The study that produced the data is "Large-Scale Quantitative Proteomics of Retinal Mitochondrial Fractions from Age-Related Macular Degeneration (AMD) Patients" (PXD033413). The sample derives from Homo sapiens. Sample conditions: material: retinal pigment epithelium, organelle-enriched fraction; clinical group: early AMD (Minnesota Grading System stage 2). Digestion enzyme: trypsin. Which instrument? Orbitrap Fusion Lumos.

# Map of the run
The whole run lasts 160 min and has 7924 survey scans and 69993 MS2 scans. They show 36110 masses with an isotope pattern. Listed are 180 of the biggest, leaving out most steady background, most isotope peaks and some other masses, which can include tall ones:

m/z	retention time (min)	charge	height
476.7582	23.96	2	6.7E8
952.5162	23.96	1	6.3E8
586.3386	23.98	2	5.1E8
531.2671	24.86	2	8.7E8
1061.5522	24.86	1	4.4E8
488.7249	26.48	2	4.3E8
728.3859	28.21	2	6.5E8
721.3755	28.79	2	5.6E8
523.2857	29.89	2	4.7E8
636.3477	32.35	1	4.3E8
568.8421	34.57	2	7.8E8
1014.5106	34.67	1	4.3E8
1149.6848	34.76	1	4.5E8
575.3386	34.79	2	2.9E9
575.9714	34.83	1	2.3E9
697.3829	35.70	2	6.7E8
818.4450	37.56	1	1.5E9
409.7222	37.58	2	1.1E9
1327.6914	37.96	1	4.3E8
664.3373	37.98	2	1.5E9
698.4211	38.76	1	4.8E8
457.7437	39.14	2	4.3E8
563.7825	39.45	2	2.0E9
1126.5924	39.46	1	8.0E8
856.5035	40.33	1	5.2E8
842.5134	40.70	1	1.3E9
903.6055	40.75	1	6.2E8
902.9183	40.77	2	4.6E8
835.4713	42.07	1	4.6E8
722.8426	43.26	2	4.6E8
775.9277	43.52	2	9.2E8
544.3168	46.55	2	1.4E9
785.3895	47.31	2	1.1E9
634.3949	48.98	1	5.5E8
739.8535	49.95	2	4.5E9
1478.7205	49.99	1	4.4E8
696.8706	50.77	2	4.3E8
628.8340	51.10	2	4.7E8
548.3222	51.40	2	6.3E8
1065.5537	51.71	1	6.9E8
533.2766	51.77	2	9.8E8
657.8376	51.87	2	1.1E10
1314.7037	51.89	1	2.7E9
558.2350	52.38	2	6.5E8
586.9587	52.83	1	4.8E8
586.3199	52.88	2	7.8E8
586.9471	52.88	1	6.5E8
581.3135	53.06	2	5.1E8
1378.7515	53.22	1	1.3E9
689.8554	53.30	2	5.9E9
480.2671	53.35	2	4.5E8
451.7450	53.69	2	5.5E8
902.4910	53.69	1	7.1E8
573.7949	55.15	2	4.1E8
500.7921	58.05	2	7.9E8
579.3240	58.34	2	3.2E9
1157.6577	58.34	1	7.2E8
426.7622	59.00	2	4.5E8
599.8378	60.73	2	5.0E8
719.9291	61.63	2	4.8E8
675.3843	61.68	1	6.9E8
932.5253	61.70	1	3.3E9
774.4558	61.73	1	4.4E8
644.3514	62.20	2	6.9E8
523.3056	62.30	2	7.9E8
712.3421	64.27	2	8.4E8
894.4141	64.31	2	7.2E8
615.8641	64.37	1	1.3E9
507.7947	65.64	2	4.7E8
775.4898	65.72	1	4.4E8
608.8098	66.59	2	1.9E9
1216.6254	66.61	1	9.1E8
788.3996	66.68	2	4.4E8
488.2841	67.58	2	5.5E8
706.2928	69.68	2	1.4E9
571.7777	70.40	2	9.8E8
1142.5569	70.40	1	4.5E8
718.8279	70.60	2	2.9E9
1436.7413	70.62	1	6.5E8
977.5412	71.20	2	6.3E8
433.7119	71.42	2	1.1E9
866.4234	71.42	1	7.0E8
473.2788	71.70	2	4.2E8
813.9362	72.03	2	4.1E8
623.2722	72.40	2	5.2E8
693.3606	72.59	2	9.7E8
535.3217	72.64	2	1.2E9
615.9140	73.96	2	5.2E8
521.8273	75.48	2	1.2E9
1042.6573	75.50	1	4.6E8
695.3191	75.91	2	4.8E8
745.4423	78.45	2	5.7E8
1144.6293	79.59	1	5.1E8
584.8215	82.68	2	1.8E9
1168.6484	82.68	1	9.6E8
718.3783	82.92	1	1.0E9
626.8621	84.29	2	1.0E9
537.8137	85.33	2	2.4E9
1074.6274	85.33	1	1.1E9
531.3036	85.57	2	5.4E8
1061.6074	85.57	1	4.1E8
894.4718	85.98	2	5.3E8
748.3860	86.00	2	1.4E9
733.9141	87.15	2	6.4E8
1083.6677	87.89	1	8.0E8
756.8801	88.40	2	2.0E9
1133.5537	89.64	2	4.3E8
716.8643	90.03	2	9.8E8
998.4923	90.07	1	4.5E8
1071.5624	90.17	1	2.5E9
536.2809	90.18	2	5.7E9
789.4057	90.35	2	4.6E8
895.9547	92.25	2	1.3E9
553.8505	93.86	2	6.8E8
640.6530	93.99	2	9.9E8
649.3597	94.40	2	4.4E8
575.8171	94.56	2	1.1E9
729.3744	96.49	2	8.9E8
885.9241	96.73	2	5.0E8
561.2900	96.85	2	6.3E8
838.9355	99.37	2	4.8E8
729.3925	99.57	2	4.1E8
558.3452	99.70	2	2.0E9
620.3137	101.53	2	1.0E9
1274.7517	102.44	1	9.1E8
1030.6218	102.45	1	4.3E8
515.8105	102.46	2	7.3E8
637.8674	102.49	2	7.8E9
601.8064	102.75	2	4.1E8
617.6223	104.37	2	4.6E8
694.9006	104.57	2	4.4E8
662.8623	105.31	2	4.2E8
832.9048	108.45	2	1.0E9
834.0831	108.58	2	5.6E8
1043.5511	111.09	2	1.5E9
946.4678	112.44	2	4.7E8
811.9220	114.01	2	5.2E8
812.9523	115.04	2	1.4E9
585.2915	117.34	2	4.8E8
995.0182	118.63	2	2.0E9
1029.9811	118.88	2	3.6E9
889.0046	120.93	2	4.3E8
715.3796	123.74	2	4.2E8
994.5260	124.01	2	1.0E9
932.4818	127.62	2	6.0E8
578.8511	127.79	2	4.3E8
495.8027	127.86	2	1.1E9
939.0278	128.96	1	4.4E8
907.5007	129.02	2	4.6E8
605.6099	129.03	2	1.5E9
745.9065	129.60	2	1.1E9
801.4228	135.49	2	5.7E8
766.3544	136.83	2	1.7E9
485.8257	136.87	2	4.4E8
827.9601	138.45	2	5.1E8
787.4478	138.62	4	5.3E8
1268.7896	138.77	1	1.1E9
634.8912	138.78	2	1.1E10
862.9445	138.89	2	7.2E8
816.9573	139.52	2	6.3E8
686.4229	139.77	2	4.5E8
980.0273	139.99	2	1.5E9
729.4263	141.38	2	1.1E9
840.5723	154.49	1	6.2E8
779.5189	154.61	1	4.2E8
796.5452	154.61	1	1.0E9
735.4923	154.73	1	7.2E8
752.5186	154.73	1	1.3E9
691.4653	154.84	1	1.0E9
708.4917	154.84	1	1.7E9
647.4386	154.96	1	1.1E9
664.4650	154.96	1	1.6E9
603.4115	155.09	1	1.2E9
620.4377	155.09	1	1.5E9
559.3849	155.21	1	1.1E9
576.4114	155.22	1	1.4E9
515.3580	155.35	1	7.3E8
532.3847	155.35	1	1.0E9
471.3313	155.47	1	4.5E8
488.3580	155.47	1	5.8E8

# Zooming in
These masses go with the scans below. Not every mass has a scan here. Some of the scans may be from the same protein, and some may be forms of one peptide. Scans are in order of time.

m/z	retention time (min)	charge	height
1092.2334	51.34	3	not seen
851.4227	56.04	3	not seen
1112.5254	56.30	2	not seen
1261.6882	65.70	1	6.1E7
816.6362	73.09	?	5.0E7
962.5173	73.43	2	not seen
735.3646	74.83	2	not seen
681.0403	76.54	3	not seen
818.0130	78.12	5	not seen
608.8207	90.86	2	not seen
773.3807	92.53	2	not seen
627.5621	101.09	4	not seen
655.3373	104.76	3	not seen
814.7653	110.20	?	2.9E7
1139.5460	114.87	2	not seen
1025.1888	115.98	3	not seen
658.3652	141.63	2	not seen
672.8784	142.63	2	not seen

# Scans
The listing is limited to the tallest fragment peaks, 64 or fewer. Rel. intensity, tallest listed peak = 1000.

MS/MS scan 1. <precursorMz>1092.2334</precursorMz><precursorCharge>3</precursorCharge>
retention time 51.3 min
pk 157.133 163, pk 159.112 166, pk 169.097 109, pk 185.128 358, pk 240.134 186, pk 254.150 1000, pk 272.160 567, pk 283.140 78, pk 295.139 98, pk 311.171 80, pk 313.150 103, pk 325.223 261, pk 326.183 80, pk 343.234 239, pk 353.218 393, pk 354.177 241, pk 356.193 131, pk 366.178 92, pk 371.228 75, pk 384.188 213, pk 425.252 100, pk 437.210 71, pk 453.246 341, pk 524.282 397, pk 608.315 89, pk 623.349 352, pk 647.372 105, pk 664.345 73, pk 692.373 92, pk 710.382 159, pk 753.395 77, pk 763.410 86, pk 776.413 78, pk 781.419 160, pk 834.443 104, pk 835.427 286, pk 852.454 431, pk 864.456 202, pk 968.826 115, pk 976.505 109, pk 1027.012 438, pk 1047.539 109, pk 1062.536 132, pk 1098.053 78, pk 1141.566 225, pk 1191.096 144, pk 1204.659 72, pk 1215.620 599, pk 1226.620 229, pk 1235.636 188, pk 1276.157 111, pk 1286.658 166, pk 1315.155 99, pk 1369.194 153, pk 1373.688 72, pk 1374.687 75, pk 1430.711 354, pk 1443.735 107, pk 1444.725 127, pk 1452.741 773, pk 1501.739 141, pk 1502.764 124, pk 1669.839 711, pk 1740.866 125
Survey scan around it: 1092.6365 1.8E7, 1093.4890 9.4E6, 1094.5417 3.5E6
Peaks accounted for:
ion	m/z
y5	647.372
y6 +E	776.413
y8 +AE	976.505
y9 +A	1047.539
y11 +PA	1215.620
y11++	608.315
y12 +A	1286.658
y13 +S	1373.688
y14 +G	1430.711
y15 +A	1501.739
y17 +PA	1669.839
y17++	835.427
y18 +A	1740.866
y22++	1027.012
y23++ +A	1062.536
y24++ +A	1098.053
y25++ +S	1141.566
y26++ +V	1191.096
y27++ +A	1226.620
y28++ +V	1276.157
y33++	1452.741
b2 +LA	185.128
b3 +S	272.160
b4 +V	371.228
y33-H2O++	1443.735
b3-H2O	254.150
b4-H2O	353.218
b15-H2O	1204.659
a2	157.133
a4	343.234
internal-PA	169.097
internal-AAP	240.134
internal-PAGG	283.140
internal-AAPA	311.171
internal-APGS	313.150
internal-PAGGA	354.177
internal-PGSAA	384.188
internal-PAGGAV	453.246
y13 isotope	1374.687
Proposed sequence: LASVPAGGAVAVSAAPGSAAPAAGSAPAAAEEKKDEK
Probability correct: 99%

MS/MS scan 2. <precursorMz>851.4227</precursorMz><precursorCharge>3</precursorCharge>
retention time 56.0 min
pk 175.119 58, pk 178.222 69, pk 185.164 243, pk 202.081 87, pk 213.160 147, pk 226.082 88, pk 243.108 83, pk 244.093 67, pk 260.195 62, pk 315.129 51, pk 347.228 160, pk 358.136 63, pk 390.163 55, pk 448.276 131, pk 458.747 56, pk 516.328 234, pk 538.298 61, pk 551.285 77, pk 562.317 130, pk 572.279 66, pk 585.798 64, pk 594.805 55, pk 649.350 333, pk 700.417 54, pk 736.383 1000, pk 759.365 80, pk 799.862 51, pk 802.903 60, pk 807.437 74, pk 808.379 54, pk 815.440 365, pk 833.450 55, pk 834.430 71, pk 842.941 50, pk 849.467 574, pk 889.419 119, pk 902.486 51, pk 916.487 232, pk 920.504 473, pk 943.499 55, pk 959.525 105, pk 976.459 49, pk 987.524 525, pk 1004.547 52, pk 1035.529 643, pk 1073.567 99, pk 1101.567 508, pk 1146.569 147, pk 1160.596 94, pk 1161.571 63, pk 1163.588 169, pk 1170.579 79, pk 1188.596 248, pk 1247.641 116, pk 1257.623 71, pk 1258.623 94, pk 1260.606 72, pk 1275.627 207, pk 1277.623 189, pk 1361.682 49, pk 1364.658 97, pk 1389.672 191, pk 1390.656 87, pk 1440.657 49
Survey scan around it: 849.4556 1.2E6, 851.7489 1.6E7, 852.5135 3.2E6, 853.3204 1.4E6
Peaks accounted for:
ion	m/z
y2 +LK	260.195
y3 +S	347.228
y4 +T	448.276
y5 +N	562.317
y6 +S	649.350
y7 +S	736.383
y8 +L	849.467
y9 +A	920.504
y10 +D	1035.529
y11 +Q	1163.588
y12 +N	1277.623
y13 +S	1364.658
b2 +VL	213.160
b4 +FR	516.328
b6 +PS	700.417
b7 +D	815.440
b8 +T	916.487
b8++	458.747
b9 +A	987.524
b10 +N	1101.567
b10++	551.285
b11 +S	1188.596
b11++	594.805
b12 +S	1275.627
b13 +N	1389.672
b14++ +Q	759.365
y9-H2O	902.486
y11-NH3	1146.569
y12-NH3	1260.606
b11-H2O++	585.798
b12-H2O	1257.623
a2	185.164
a9	959.525
a10	1073.567
a11	1160.596
a12	1247.641
a13	1361.682
internal-NS	202.081
internal-NQ	243.108
internal-QD	244.093
internal-QDA	315.129
internal-NQD	358.136
internal-SSNT	390.163
b12-H2O isotope	1258.623
Proposed sequence: VLFRPSDTANSSNQDALSSNTSLK
Probability correct: 99%

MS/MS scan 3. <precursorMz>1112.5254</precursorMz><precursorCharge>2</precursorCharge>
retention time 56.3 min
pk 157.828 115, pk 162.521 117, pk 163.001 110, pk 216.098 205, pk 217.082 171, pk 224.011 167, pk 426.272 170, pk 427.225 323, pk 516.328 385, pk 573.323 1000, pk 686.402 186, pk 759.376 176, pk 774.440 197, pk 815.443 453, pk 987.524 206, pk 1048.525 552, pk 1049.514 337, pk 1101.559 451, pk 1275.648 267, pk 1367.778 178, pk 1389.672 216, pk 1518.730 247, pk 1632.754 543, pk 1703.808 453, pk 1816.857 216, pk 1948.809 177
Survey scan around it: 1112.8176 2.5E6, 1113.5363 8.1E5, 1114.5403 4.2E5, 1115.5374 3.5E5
Relative to scan 2, this peptide measures about 328.21 Da lighter. The peaks in common include scan 2's b4, b7, b9, b10, b12, b13 and b14++.
Peaks accounted for:
ion	m/z
b4	516.328
b7 +PSD	815.443
b9 +TA	987.524
b10 +N	1101.559
b12 +SS	1275.648
b13 +N	1389.672
b14++ +Q	759.376
b15 +D	1632.754
b16 +A	1703.808
b17 +L	1816.857
y2-H2O	216.098
y2-NH3	217.082
Proposed sequence: VLFRPSDTANSSNQDALSSNT
Probability correct: 99%

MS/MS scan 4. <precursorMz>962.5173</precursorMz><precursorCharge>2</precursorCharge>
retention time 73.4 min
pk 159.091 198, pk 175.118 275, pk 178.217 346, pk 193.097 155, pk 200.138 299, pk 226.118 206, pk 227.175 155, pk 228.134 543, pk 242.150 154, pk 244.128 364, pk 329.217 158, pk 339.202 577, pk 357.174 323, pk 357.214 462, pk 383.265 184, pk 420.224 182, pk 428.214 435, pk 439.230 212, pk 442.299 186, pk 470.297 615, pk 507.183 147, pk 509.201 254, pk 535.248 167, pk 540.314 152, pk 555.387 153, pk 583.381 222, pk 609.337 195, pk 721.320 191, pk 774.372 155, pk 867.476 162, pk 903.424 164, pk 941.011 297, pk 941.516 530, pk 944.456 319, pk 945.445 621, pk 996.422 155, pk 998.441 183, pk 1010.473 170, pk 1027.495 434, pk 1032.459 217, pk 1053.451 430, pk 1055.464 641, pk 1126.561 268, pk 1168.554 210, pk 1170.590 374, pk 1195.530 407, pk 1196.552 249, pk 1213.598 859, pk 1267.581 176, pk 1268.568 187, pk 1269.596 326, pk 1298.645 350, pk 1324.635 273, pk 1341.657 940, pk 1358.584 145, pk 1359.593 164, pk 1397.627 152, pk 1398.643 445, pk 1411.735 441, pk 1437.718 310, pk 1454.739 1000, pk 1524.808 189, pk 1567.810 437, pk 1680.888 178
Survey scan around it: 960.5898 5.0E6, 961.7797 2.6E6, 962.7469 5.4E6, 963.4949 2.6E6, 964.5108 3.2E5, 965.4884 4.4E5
Peaks accounted for:
ion	m/z
y1 +R	175.118
y3 +TY	439.230
y5 +AV	609.337
y7 +TR[+0.9840]	867.476
y8 +C[+57.0215]	1027.495
y9 +V	1126.561
y10 +S	1213.598
y11 +Q	1341.657
y12 +L	1454.739
y13 +I	1567.810
y14 +L	1680.888
b2 +DK	244.128
b3 +L	357.214
b4 +I	470.297
b5 +L	583.381
y8-NH3	1010.473
y10-NH3	1196.552
y11-NH3	1324.635
y12-NH3	1437.718
b2-H2O	226.118
b3-H2O	339.202
a3	329.217
a4	442.299
a5	555.387
internal-LI	227.175
internal-LQ	242.150
Proposed sequence: DKLILQSVC[+57.0215]TR[+0.9840]AVTYR
Probability correct: 90%

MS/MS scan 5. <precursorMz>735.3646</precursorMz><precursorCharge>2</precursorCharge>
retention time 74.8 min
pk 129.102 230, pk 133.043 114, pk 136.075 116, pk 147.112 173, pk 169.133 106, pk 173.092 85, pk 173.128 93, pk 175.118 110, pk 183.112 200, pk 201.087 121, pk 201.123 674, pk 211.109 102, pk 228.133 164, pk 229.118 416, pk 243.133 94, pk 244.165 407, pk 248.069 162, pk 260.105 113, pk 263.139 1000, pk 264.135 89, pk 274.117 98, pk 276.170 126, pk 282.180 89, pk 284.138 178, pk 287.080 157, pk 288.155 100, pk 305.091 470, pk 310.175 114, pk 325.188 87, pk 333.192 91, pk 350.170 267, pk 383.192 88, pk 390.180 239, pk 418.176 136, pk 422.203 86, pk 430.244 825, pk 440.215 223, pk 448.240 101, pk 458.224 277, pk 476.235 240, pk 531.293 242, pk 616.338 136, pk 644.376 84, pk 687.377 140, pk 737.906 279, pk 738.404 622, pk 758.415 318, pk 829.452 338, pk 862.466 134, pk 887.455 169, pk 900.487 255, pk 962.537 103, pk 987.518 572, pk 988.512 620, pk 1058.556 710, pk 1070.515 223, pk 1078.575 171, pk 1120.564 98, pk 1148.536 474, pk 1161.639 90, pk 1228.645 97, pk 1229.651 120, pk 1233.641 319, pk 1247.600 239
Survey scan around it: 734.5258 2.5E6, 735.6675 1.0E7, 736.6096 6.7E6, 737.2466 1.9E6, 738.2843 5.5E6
Peaks accounted for: no ion series assigned
Proposed sequence: not identified

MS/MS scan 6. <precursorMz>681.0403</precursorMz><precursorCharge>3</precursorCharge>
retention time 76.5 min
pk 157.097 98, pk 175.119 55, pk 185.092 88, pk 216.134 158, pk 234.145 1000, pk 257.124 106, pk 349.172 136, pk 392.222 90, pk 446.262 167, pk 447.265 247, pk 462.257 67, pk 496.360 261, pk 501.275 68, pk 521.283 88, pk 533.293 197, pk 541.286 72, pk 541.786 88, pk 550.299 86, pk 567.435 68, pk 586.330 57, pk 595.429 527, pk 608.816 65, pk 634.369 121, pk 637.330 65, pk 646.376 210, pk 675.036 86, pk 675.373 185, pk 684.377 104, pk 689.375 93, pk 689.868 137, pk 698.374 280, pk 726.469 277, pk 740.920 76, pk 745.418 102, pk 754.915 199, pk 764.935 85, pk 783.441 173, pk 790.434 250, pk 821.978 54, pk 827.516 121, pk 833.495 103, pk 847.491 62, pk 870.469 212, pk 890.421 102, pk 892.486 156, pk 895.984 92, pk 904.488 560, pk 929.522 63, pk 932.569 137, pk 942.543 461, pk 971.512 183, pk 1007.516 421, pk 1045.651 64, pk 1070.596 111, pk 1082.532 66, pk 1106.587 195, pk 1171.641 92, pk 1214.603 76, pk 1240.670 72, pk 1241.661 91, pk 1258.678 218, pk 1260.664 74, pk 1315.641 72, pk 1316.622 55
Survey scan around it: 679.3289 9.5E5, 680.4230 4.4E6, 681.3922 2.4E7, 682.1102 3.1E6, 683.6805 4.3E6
Peaks accounted for:
ion	m/z
y2 +SK	234.145
y3 +D	349.172
y4 +L	462.257
y5 +A	533.293
y6 +L	646.376
y7 +H	783.441
y7++	392.222
y8 +S	870.469
y9 +T	971.512
y11 +DQ	1214.603
y12 +T	1315.641
b4	496.360
b5 +V	595.429
b6 +M	726.469
b7 +T	827.516
b8 +D	942.543
b9 +Q	1070.596
b10 +T	1171.641
b10++	586.330
b11 +S	1258.678
b12++ +H	698.374
b13++ +L	754.915
b14++ +A	790.434
b16++ +LD	904.488
y2-H2O	216.134
y10-H2O++	541.286
b11-H2O	1240.670
b11-NH3	1241.661
b12-H2O++	689.375
b16-NH3++	895.984
a5	567.435
precursor-H2O+++	675.036
y10-H2O++ isotope	541.786
precursor-H2O+++ isotope	675.373
Proposed sequence: RLLLVMTDQTSHLALDSK
Probability correct: 99%

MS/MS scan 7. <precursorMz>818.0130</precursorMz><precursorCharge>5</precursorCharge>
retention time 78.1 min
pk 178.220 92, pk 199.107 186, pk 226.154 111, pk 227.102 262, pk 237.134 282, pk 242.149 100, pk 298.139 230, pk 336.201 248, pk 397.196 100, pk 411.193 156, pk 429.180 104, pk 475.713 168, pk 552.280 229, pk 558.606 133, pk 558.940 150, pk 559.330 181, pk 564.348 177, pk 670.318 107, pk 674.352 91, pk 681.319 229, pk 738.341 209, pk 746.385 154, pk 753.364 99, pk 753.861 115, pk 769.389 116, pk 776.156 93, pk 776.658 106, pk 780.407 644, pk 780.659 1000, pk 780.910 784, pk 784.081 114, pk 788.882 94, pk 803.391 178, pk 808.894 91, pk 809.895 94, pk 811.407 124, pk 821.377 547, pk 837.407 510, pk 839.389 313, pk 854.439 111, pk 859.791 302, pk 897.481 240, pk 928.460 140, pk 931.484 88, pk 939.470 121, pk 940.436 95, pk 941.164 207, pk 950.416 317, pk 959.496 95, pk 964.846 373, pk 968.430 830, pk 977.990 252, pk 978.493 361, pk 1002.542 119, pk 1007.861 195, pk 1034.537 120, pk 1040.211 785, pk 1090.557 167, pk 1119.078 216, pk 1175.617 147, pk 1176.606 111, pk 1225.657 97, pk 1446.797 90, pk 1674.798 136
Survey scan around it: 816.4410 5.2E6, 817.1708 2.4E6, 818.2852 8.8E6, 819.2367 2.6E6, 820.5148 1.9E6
Peaks accounted for:
ion	m/z
y5	559.330
y6 +D	674.352
y7 +E	803.391
y8 +K	931.484
y9 +A	1002.542
y14++	753.364
y15++ +A	788.882
y16++ +P	837.407
y16+++	558.606
y19++ +PAL	977.990
y21++ +PK	1090.557
y22++ +G	1119.078
y22+++	746.385
y23++ +L	1175.617
y23+++	784.081
y25+++ +QV	859.791
y26+++ +L	897.481
y27+++ +M	941.164
y28+++ +A	964.846
y29+++ +E	1007.861
y30+++ +P	1040.211
b2 +VH	237.134
b3 +V	336.201
b5 +SE	552.280
b6 +E	681.319
b7 +G	738.341
b8 +T	839.389
b9 +E	968.430
b8-H2O	821.377
b8-H2O++	411.193
b9-H2O	950.416
b9-H2O++	475.713
a9	940.436
internal-EP-CO	199.107
internal-PK	226.154
internal-EP	227.102
internal-LQ	242.149
internal-PEA	298.139
internal-PEAM	429.180
internal-PEAMLQ	670.318
y16+++ isotope	558.940
y14++ isotope	753.861
y19++ isotope	978.493
Proposed sequence: VHVSEEGTEPEAMLQVLGPKPALPAGTEDTAKEDAANRK
Probability correct: 99%

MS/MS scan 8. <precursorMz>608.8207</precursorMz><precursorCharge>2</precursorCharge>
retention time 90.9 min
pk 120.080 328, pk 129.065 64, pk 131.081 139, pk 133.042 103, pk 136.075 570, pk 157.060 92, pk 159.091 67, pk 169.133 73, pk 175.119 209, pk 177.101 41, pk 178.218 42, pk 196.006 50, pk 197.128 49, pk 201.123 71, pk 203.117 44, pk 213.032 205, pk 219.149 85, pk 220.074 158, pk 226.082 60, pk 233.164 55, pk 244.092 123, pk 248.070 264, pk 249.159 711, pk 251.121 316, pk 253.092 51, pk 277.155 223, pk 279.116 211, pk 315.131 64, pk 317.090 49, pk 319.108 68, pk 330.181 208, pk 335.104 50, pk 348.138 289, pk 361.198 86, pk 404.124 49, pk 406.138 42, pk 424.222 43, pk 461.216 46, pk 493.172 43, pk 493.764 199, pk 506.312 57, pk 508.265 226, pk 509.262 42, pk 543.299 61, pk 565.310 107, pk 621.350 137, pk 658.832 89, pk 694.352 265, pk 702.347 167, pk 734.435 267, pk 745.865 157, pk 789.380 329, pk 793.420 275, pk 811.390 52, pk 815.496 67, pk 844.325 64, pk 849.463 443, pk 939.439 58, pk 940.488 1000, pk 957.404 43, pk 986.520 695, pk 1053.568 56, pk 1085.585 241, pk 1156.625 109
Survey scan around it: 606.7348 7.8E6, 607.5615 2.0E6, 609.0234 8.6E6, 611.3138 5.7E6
Peaks accounted for:
ion	m/z
y1 +R	175.119
y4 +NLY	565.310
y5 +E	694.352
y6 +V	793.420
y7 +F	940.488
y8 +I	1053.568
b2 +YI	277.155
b3 +F	424.222
a2	249.159
imm F	120.080
imm Y	136.075
Proposed sequence: YIFVENLYR
Probability correct: 99%
Looks chimeric with: SC[+57.0215]SSSC[+57.0215]AVHDLIFWR/3 at m/z 608.94, with b2 248.070, b3 335.104, y2 361.198, y3 508.265, y4 621.350, y5 734.435, y6 849.463, y7 986.520, y8 1085.585, y9 1156.625

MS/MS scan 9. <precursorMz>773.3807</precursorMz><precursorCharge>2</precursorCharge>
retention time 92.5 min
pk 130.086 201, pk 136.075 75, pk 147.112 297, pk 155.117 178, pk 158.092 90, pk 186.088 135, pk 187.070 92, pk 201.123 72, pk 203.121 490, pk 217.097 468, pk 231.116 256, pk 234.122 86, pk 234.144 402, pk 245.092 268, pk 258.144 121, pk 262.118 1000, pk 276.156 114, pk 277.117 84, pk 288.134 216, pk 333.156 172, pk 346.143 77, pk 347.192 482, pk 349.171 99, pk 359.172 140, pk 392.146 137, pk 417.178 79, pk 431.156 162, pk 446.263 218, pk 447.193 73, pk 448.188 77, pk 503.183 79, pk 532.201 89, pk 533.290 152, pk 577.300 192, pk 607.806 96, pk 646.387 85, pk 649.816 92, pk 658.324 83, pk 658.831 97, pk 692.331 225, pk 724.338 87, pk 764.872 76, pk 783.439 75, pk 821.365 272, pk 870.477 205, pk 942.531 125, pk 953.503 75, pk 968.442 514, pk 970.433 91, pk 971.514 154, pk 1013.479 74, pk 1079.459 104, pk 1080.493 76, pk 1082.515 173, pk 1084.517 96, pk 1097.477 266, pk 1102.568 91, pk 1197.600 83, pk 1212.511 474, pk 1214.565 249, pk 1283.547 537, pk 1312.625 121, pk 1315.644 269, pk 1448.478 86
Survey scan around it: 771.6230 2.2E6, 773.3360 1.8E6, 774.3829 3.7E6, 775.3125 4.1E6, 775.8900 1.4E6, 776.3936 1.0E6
Relative to scan 6, this peptide measures about 495.35 Da lighter. Shared peaks include that scan's y2, y3, y5, y6, y7, y8, y9 and y12. Shifted by that mass: scan 6's b6 to 231.116 (b2 here), b8 to 447.193 (b4 here).
Peaks accounted for:
ion	m/z
y1 +K	147.112
y2 +S	234.144
y3 +D	349.171
y5 +AL	533.290
y6 +L	646.387
y7 +H	783.439
y8 +S	870.477
y9 +T	971.514
y11++ +DQ	607.806
y12 +T	1315.644
y12++	658.324
b2 +VM	231.116
b4 +TD	447.193
b9	1013.479
b10 +A	1084.517
b11 +L	1197.600
b12 +D	1312.625
y1-NH3	130.086
y9-H2O	953.503
y12-NH3++	649.816
a2	203.121
precursor-NH3++	764.872
y12++ isotope	658.831
Proposed sequence: VMTDQTSHLALDSK
Probability correct: 99%

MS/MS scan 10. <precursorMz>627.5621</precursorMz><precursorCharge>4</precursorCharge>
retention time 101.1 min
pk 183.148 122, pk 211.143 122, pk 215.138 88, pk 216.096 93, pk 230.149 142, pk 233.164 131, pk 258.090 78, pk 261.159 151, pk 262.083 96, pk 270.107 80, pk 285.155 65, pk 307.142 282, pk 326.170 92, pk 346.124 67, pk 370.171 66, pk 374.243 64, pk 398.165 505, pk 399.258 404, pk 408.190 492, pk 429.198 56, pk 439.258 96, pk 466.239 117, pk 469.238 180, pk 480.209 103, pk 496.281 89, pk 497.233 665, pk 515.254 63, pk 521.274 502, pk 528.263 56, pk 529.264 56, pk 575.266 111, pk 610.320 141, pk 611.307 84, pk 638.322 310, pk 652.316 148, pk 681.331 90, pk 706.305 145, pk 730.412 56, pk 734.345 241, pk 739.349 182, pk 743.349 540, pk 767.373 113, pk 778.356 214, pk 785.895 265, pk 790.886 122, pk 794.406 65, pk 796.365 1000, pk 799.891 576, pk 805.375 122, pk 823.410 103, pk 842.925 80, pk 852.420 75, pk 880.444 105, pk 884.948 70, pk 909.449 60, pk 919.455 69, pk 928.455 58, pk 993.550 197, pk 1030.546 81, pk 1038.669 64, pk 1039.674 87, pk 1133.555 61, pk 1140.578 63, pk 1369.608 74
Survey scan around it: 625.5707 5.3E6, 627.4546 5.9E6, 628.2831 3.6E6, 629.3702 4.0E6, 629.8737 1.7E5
Peaks accounted for:
ion	m/z
y2 +C[+57.0215]K	307.142
y3 +T	408.190
y4 +L	521.274
y5 +M	652.316
y6 +S	739.349
y6++	370.171
y7 +G	796.365
y8 +L	909.449
b2 +TK	230.149
b5 +TED	575.266
b6 +M	706.305
b7 +V	805.375
b10 +SQL	1133.555
b13++ +HTN	743.349
b14++ +L	799.891
b16++ +LG	884.948
b17++ +S	928.455
y7-H2O	778.356
y15-H2O++	842.925
b13-H2O++	734.345
b14-H2O++	790.886
b17-H2O++	919.455
internal-LT	215.138
internal-SQ	216.096
internal-TC[+57.0215]	262.083
internal-TED	346.124
internal-SQLH	466.239
Proposed sequence: TKTEDMVSQLHTNLLGSMLTC[+57.0215]K
Probability correct: 99%

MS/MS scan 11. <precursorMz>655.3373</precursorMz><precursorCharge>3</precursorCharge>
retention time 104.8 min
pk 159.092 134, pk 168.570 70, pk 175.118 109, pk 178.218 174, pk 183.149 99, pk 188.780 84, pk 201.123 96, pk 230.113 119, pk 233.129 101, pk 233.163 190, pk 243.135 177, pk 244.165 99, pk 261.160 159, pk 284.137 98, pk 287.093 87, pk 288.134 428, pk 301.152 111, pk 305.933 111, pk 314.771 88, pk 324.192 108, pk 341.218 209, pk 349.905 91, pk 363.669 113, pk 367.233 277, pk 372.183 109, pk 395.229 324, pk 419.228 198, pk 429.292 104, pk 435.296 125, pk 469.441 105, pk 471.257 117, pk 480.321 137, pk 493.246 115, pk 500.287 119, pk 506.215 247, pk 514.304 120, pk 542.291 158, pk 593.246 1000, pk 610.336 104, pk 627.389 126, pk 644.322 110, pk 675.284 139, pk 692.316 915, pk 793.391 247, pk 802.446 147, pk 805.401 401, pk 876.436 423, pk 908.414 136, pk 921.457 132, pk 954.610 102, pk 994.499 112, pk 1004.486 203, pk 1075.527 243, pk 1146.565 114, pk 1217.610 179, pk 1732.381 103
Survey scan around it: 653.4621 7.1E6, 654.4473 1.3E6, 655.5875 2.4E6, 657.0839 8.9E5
Peaks accounted for:
ion	m/z
y1 +R	175.118
y4 +NGC[+57.0215]	506.215
y5 +S	593.246
y6 +V	692.316
y7 +L	805.401
y8 +A	876.436
y9 +Q	1004.486
y10 +A	1075.527
y11 +A	1146.565
y12 +A	1217.610
b4	419.228
y6-NH3	675.284
b3-H2O	288.134
b5-H2O	500.287
internal-VT	201.123
internal-TQ	230.113
internal-FL-CO	233.163
internal-FL	261.160
internal-TQA	301.152
Proposed sequence: GTFLVTQAAAQALVSNGC[+57.0215]R
Probability correct: 99%

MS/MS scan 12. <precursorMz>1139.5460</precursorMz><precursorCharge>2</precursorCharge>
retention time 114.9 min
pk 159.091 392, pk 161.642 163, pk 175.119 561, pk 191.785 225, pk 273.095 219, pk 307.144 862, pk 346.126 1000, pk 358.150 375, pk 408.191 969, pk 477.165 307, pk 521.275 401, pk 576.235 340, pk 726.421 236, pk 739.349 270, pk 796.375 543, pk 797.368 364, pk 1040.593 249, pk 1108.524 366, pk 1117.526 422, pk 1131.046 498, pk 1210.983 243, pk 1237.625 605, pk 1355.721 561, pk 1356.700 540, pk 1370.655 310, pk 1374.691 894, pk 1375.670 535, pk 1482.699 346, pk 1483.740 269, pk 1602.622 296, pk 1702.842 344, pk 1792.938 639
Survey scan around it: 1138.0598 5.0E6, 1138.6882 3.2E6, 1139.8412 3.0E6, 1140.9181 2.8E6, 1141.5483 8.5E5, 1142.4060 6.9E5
Compared with scan 10, this peptide measures about 229.14 Da lighter. Recurring here: that scan's y2, y3, y4, y6 and y7. Shifted by that mass: scan 10's b5 to 346.126 (b3 here), b6 to 477.165 (b4 here), b7 to 576.235 (b5 here).
Peaks accounted for:
ion	m/z
y2 +C[+57.0215]K	307.144
y3 +T	408.191
y4 +L	521.275
y6 +SM	739.349
y7 +G	796.375
y11	1237.625
y12 +H	1374.691
y15 +SQL	1702.842
b3 +TED	346.126
b4 +M	477.165
b5 +V	576.235
precursor-NH3++	1131.046
Proposed sequence: TEDMVSQLHTNLLGSMLTC[+57.0215]K
Probability correct: 99%

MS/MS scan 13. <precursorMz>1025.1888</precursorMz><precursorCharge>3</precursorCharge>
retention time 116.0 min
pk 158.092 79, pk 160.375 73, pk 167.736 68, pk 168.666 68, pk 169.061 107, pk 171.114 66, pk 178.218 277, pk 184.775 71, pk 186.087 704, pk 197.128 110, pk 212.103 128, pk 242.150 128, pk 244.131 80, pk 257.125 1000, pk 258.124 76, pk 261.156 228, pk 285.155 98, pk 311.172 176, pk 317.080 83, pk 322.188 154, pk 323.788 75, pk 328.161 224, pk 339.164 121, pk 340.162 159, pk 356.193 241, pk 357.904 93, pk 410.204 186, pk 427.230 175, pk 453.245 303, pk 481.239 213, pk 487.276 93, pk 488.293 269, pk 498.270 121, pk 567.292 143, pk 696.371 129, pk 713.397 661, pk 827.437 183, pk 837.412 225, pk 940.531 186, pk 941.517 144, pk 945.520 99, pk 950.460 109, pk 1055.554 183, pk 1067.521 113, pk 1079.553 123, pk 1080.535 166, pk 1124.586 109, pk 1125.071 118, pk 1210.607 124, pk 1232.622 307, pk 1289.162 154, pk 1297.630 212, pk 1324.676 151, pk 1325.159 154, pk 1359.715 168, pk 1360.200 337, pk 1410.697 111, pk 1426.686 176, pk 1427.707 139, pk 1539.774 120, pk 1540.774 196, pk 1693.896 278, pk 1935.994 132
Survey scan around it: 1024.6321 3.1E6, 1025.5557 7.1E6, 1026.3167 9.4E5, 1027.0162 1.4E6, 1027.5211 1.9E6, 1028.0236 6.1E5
Peaks accounted for:
ion	m/z
y2 +NK	261.156
y6	713.397
y8 +LN	940.531
y9 +D	1055.554
y15	1693.896
y25++	1359.715
b2 +AN	186.087
b3 +A	257.125
b4 +V	356.193
b5 +A	427.230
b6 +A	498.270
b9 +LSE	827.437
b21++	1067.521
y2-NH3	244.131
y6-NH3	696.371
b2-NH3	169.061
b4-NH3	339.164
b5-NH3	410.204
b6-NH3	481.239
a2	158.092
internal-AV	171.114
internal-PN	212.103
internal-AVA	242.150
internal-NAV	285.155
internal-NPQ	340.162
internal-LNPQ	453.245
internal-PQNIN	567.292
Proposed sequence: ANAVAALSEISESHPNSNLLDLNPQNINK
Probability correct: 90%

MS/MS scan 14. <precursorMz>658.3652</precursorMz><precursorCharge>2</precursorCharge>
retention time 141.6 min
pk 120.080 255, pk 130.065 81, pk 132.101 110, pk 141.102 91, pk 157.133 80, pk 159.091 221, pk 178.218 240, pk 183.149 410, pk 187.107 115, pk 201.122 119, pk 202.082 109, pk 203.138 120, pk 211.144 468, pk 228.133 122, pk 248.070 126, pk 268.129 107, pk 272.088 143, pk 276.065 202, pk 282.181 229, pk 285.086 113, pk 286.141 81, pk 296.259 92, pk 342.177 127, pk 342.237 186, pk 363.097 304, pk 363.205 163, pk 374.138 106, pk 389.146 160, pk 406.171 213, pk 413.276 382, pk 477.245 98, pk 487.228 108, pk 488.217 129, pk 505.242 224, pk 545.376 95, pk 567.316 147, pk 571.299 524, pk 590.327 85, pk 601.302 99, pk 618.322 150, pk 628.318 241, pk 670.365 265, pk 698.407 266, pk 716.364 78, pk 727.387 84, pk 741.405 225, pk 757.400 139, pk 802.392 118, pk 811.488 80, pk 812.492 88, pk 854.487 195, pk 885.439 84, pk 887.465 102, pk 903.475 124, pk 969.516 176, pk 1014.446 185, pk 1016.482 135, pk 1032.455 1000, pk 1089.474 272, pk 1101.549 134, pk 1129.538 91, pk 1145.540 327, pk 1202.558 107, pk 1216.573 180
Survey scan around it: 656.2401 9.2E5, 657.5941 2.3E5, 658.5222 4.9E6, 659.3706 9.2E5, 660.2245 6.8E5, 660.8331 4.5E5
Peaks accounted for:
ion	m/z
y1 +I	132.101
y2 +A	203.138
y4 +PL	413.276
y7 +PST	698.407
y8 +I	811.488
b2 +NS	202.082
b4 +FG	406.171
b5 +V	505.242
b6 +I	618.322
b4-NH3	389.146
b5-H2O	487.228
b5-NH3	488.217
b6-NH3	601.302
b9-H2O	885.439
a5	477.245
a6	590.327
internal-PST-H2O	268.129
internal-PLA	282.181
internal-PST	286.141
internal-PSTPLA	567.316
imm F	120.080
Proposed sequence: NSFGVIPSTPLAI
Probability correct: 99%

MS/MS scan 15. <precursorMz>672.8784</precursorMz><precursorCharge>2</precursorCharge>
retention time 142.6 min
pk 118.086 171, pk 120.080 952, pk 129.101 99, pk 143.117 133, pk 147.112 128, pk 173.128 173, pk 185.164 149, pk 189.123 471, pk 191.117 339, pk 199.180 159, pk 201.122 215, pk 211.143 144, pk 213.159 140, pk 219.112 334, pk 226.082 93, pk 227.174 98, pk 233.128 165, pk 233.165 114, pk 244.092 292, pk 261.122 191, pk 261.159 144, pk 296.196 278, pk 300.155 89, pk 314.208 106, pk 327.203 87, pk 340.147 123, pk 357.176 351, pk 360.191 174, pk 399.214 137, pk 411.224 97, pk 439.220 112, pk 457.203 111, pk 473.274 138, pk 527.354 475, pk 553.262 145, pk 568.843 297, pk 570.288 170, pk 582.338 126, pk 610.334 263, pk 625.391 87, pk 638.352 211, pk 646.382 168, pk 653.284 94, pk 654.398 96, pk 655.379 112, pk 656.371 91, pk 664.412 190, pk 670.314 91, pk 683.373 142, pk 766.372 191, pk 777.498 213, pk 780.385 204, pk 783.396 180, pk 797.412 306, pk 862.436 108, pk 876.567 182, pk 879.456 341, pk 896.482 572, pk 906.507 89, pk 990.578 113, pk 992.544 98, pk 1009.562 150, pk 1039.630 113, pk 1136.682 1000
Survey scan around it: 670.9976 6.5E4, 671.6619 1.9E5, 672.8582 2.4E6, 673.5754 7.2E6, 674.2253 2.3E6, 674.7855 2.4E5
Peaks accounted for:
ion	m/z
y1 +V	118.086
y2 +A	189.123
b2 +LI	227.174
b5 +DNN	570.288
b6 +I	683.373
b7 +N	797.412
b8 +V	896.482
b9 +I	1009.562
b4-NH3	439.220
b5-NH3	553.262
b7-NH3	780.385
b8-NH3	879.456
b9-NH3	992.544
a2	199.180
a3	314.208
a6	655.379
internal-INV	327.203
internal-IDNN	457.203
imm F	120.080
Proposed sequence: LIDNNINVIFAV
Probability correct: 99%

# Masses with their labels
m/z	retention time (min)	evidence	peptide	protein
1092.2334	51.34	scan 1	LASVPAGGAVAVSAAPGSAAPAAGSAPAAAEEKKDEK	RPLP2
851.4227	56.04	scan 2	VLFRPSDTANSSNQDALSSNTSLK	MMGT1
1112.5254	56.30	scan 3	VLFRPSDTANSSNQDALSSNT	MMGT1
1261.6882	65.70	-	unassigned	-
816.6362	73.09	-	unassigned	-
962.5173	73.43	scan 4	DKLILQSVC[+57.0215]TR[+0.9840]AVTYR	ITGB8
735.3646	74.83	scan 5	unassigned	-
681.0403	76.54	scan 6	RLLLVMTDQTSHLALDSK	ITGB8
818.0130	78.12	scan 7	VHVSEEGTEPEAMLQVLGPKPALPAGTEDTAKEDAANRK	GSN
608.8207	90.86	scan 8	YIFVENLYR	TK2
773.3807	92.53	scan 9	VMTDQTSHLALDSK	ITGB8
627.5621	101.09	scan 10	TKTEDMVSQLHTNLLGSMLTC[+57.0215]K	CBR4
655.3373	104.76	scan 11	GTFLVTQAAAQALVSNGC[+57.0215]R	HSD17B8
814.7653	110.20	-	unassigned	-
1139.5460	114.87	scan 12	TEDMVSQLHTNLLGSMLTC[+57.0215]K	CBR4
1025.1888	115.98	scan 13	ANAVAALSEISESHPNSNLLDLNPQNINK	AP2B1
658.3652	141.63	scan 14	NSFGVIPSTPLAI	AP2B1
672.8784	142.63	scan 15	LIDNNINVIFAV	ITGB8

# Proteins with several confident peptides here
- Scans 2 and 3: 2 peptides of ER membrane protein complex subunit 5 (MMGT1, Q8N4V1). These scans cover residues 99-122 of its 131 residues.
- Scans 4, 6, 9 and 15: 4 peptides of Integrin beta-8 (ITGB8, P26012). These scans cover residues 278-295, 332-343 and 730-745 of its 769 residues.
- Scans 10 and 12: 2 peptides of 3-oxoacyl-[acyl-carrier-protein] reductase (CBR4, Q8N4T8). These scans cover residues 95-116 of its 237 residues.
- Scans 13 and 14: 2 peptides of AP-2 complex subunit beta (AP2B1, P63010). These scans cover residues 178-206 and 760-772 of its 937 residues.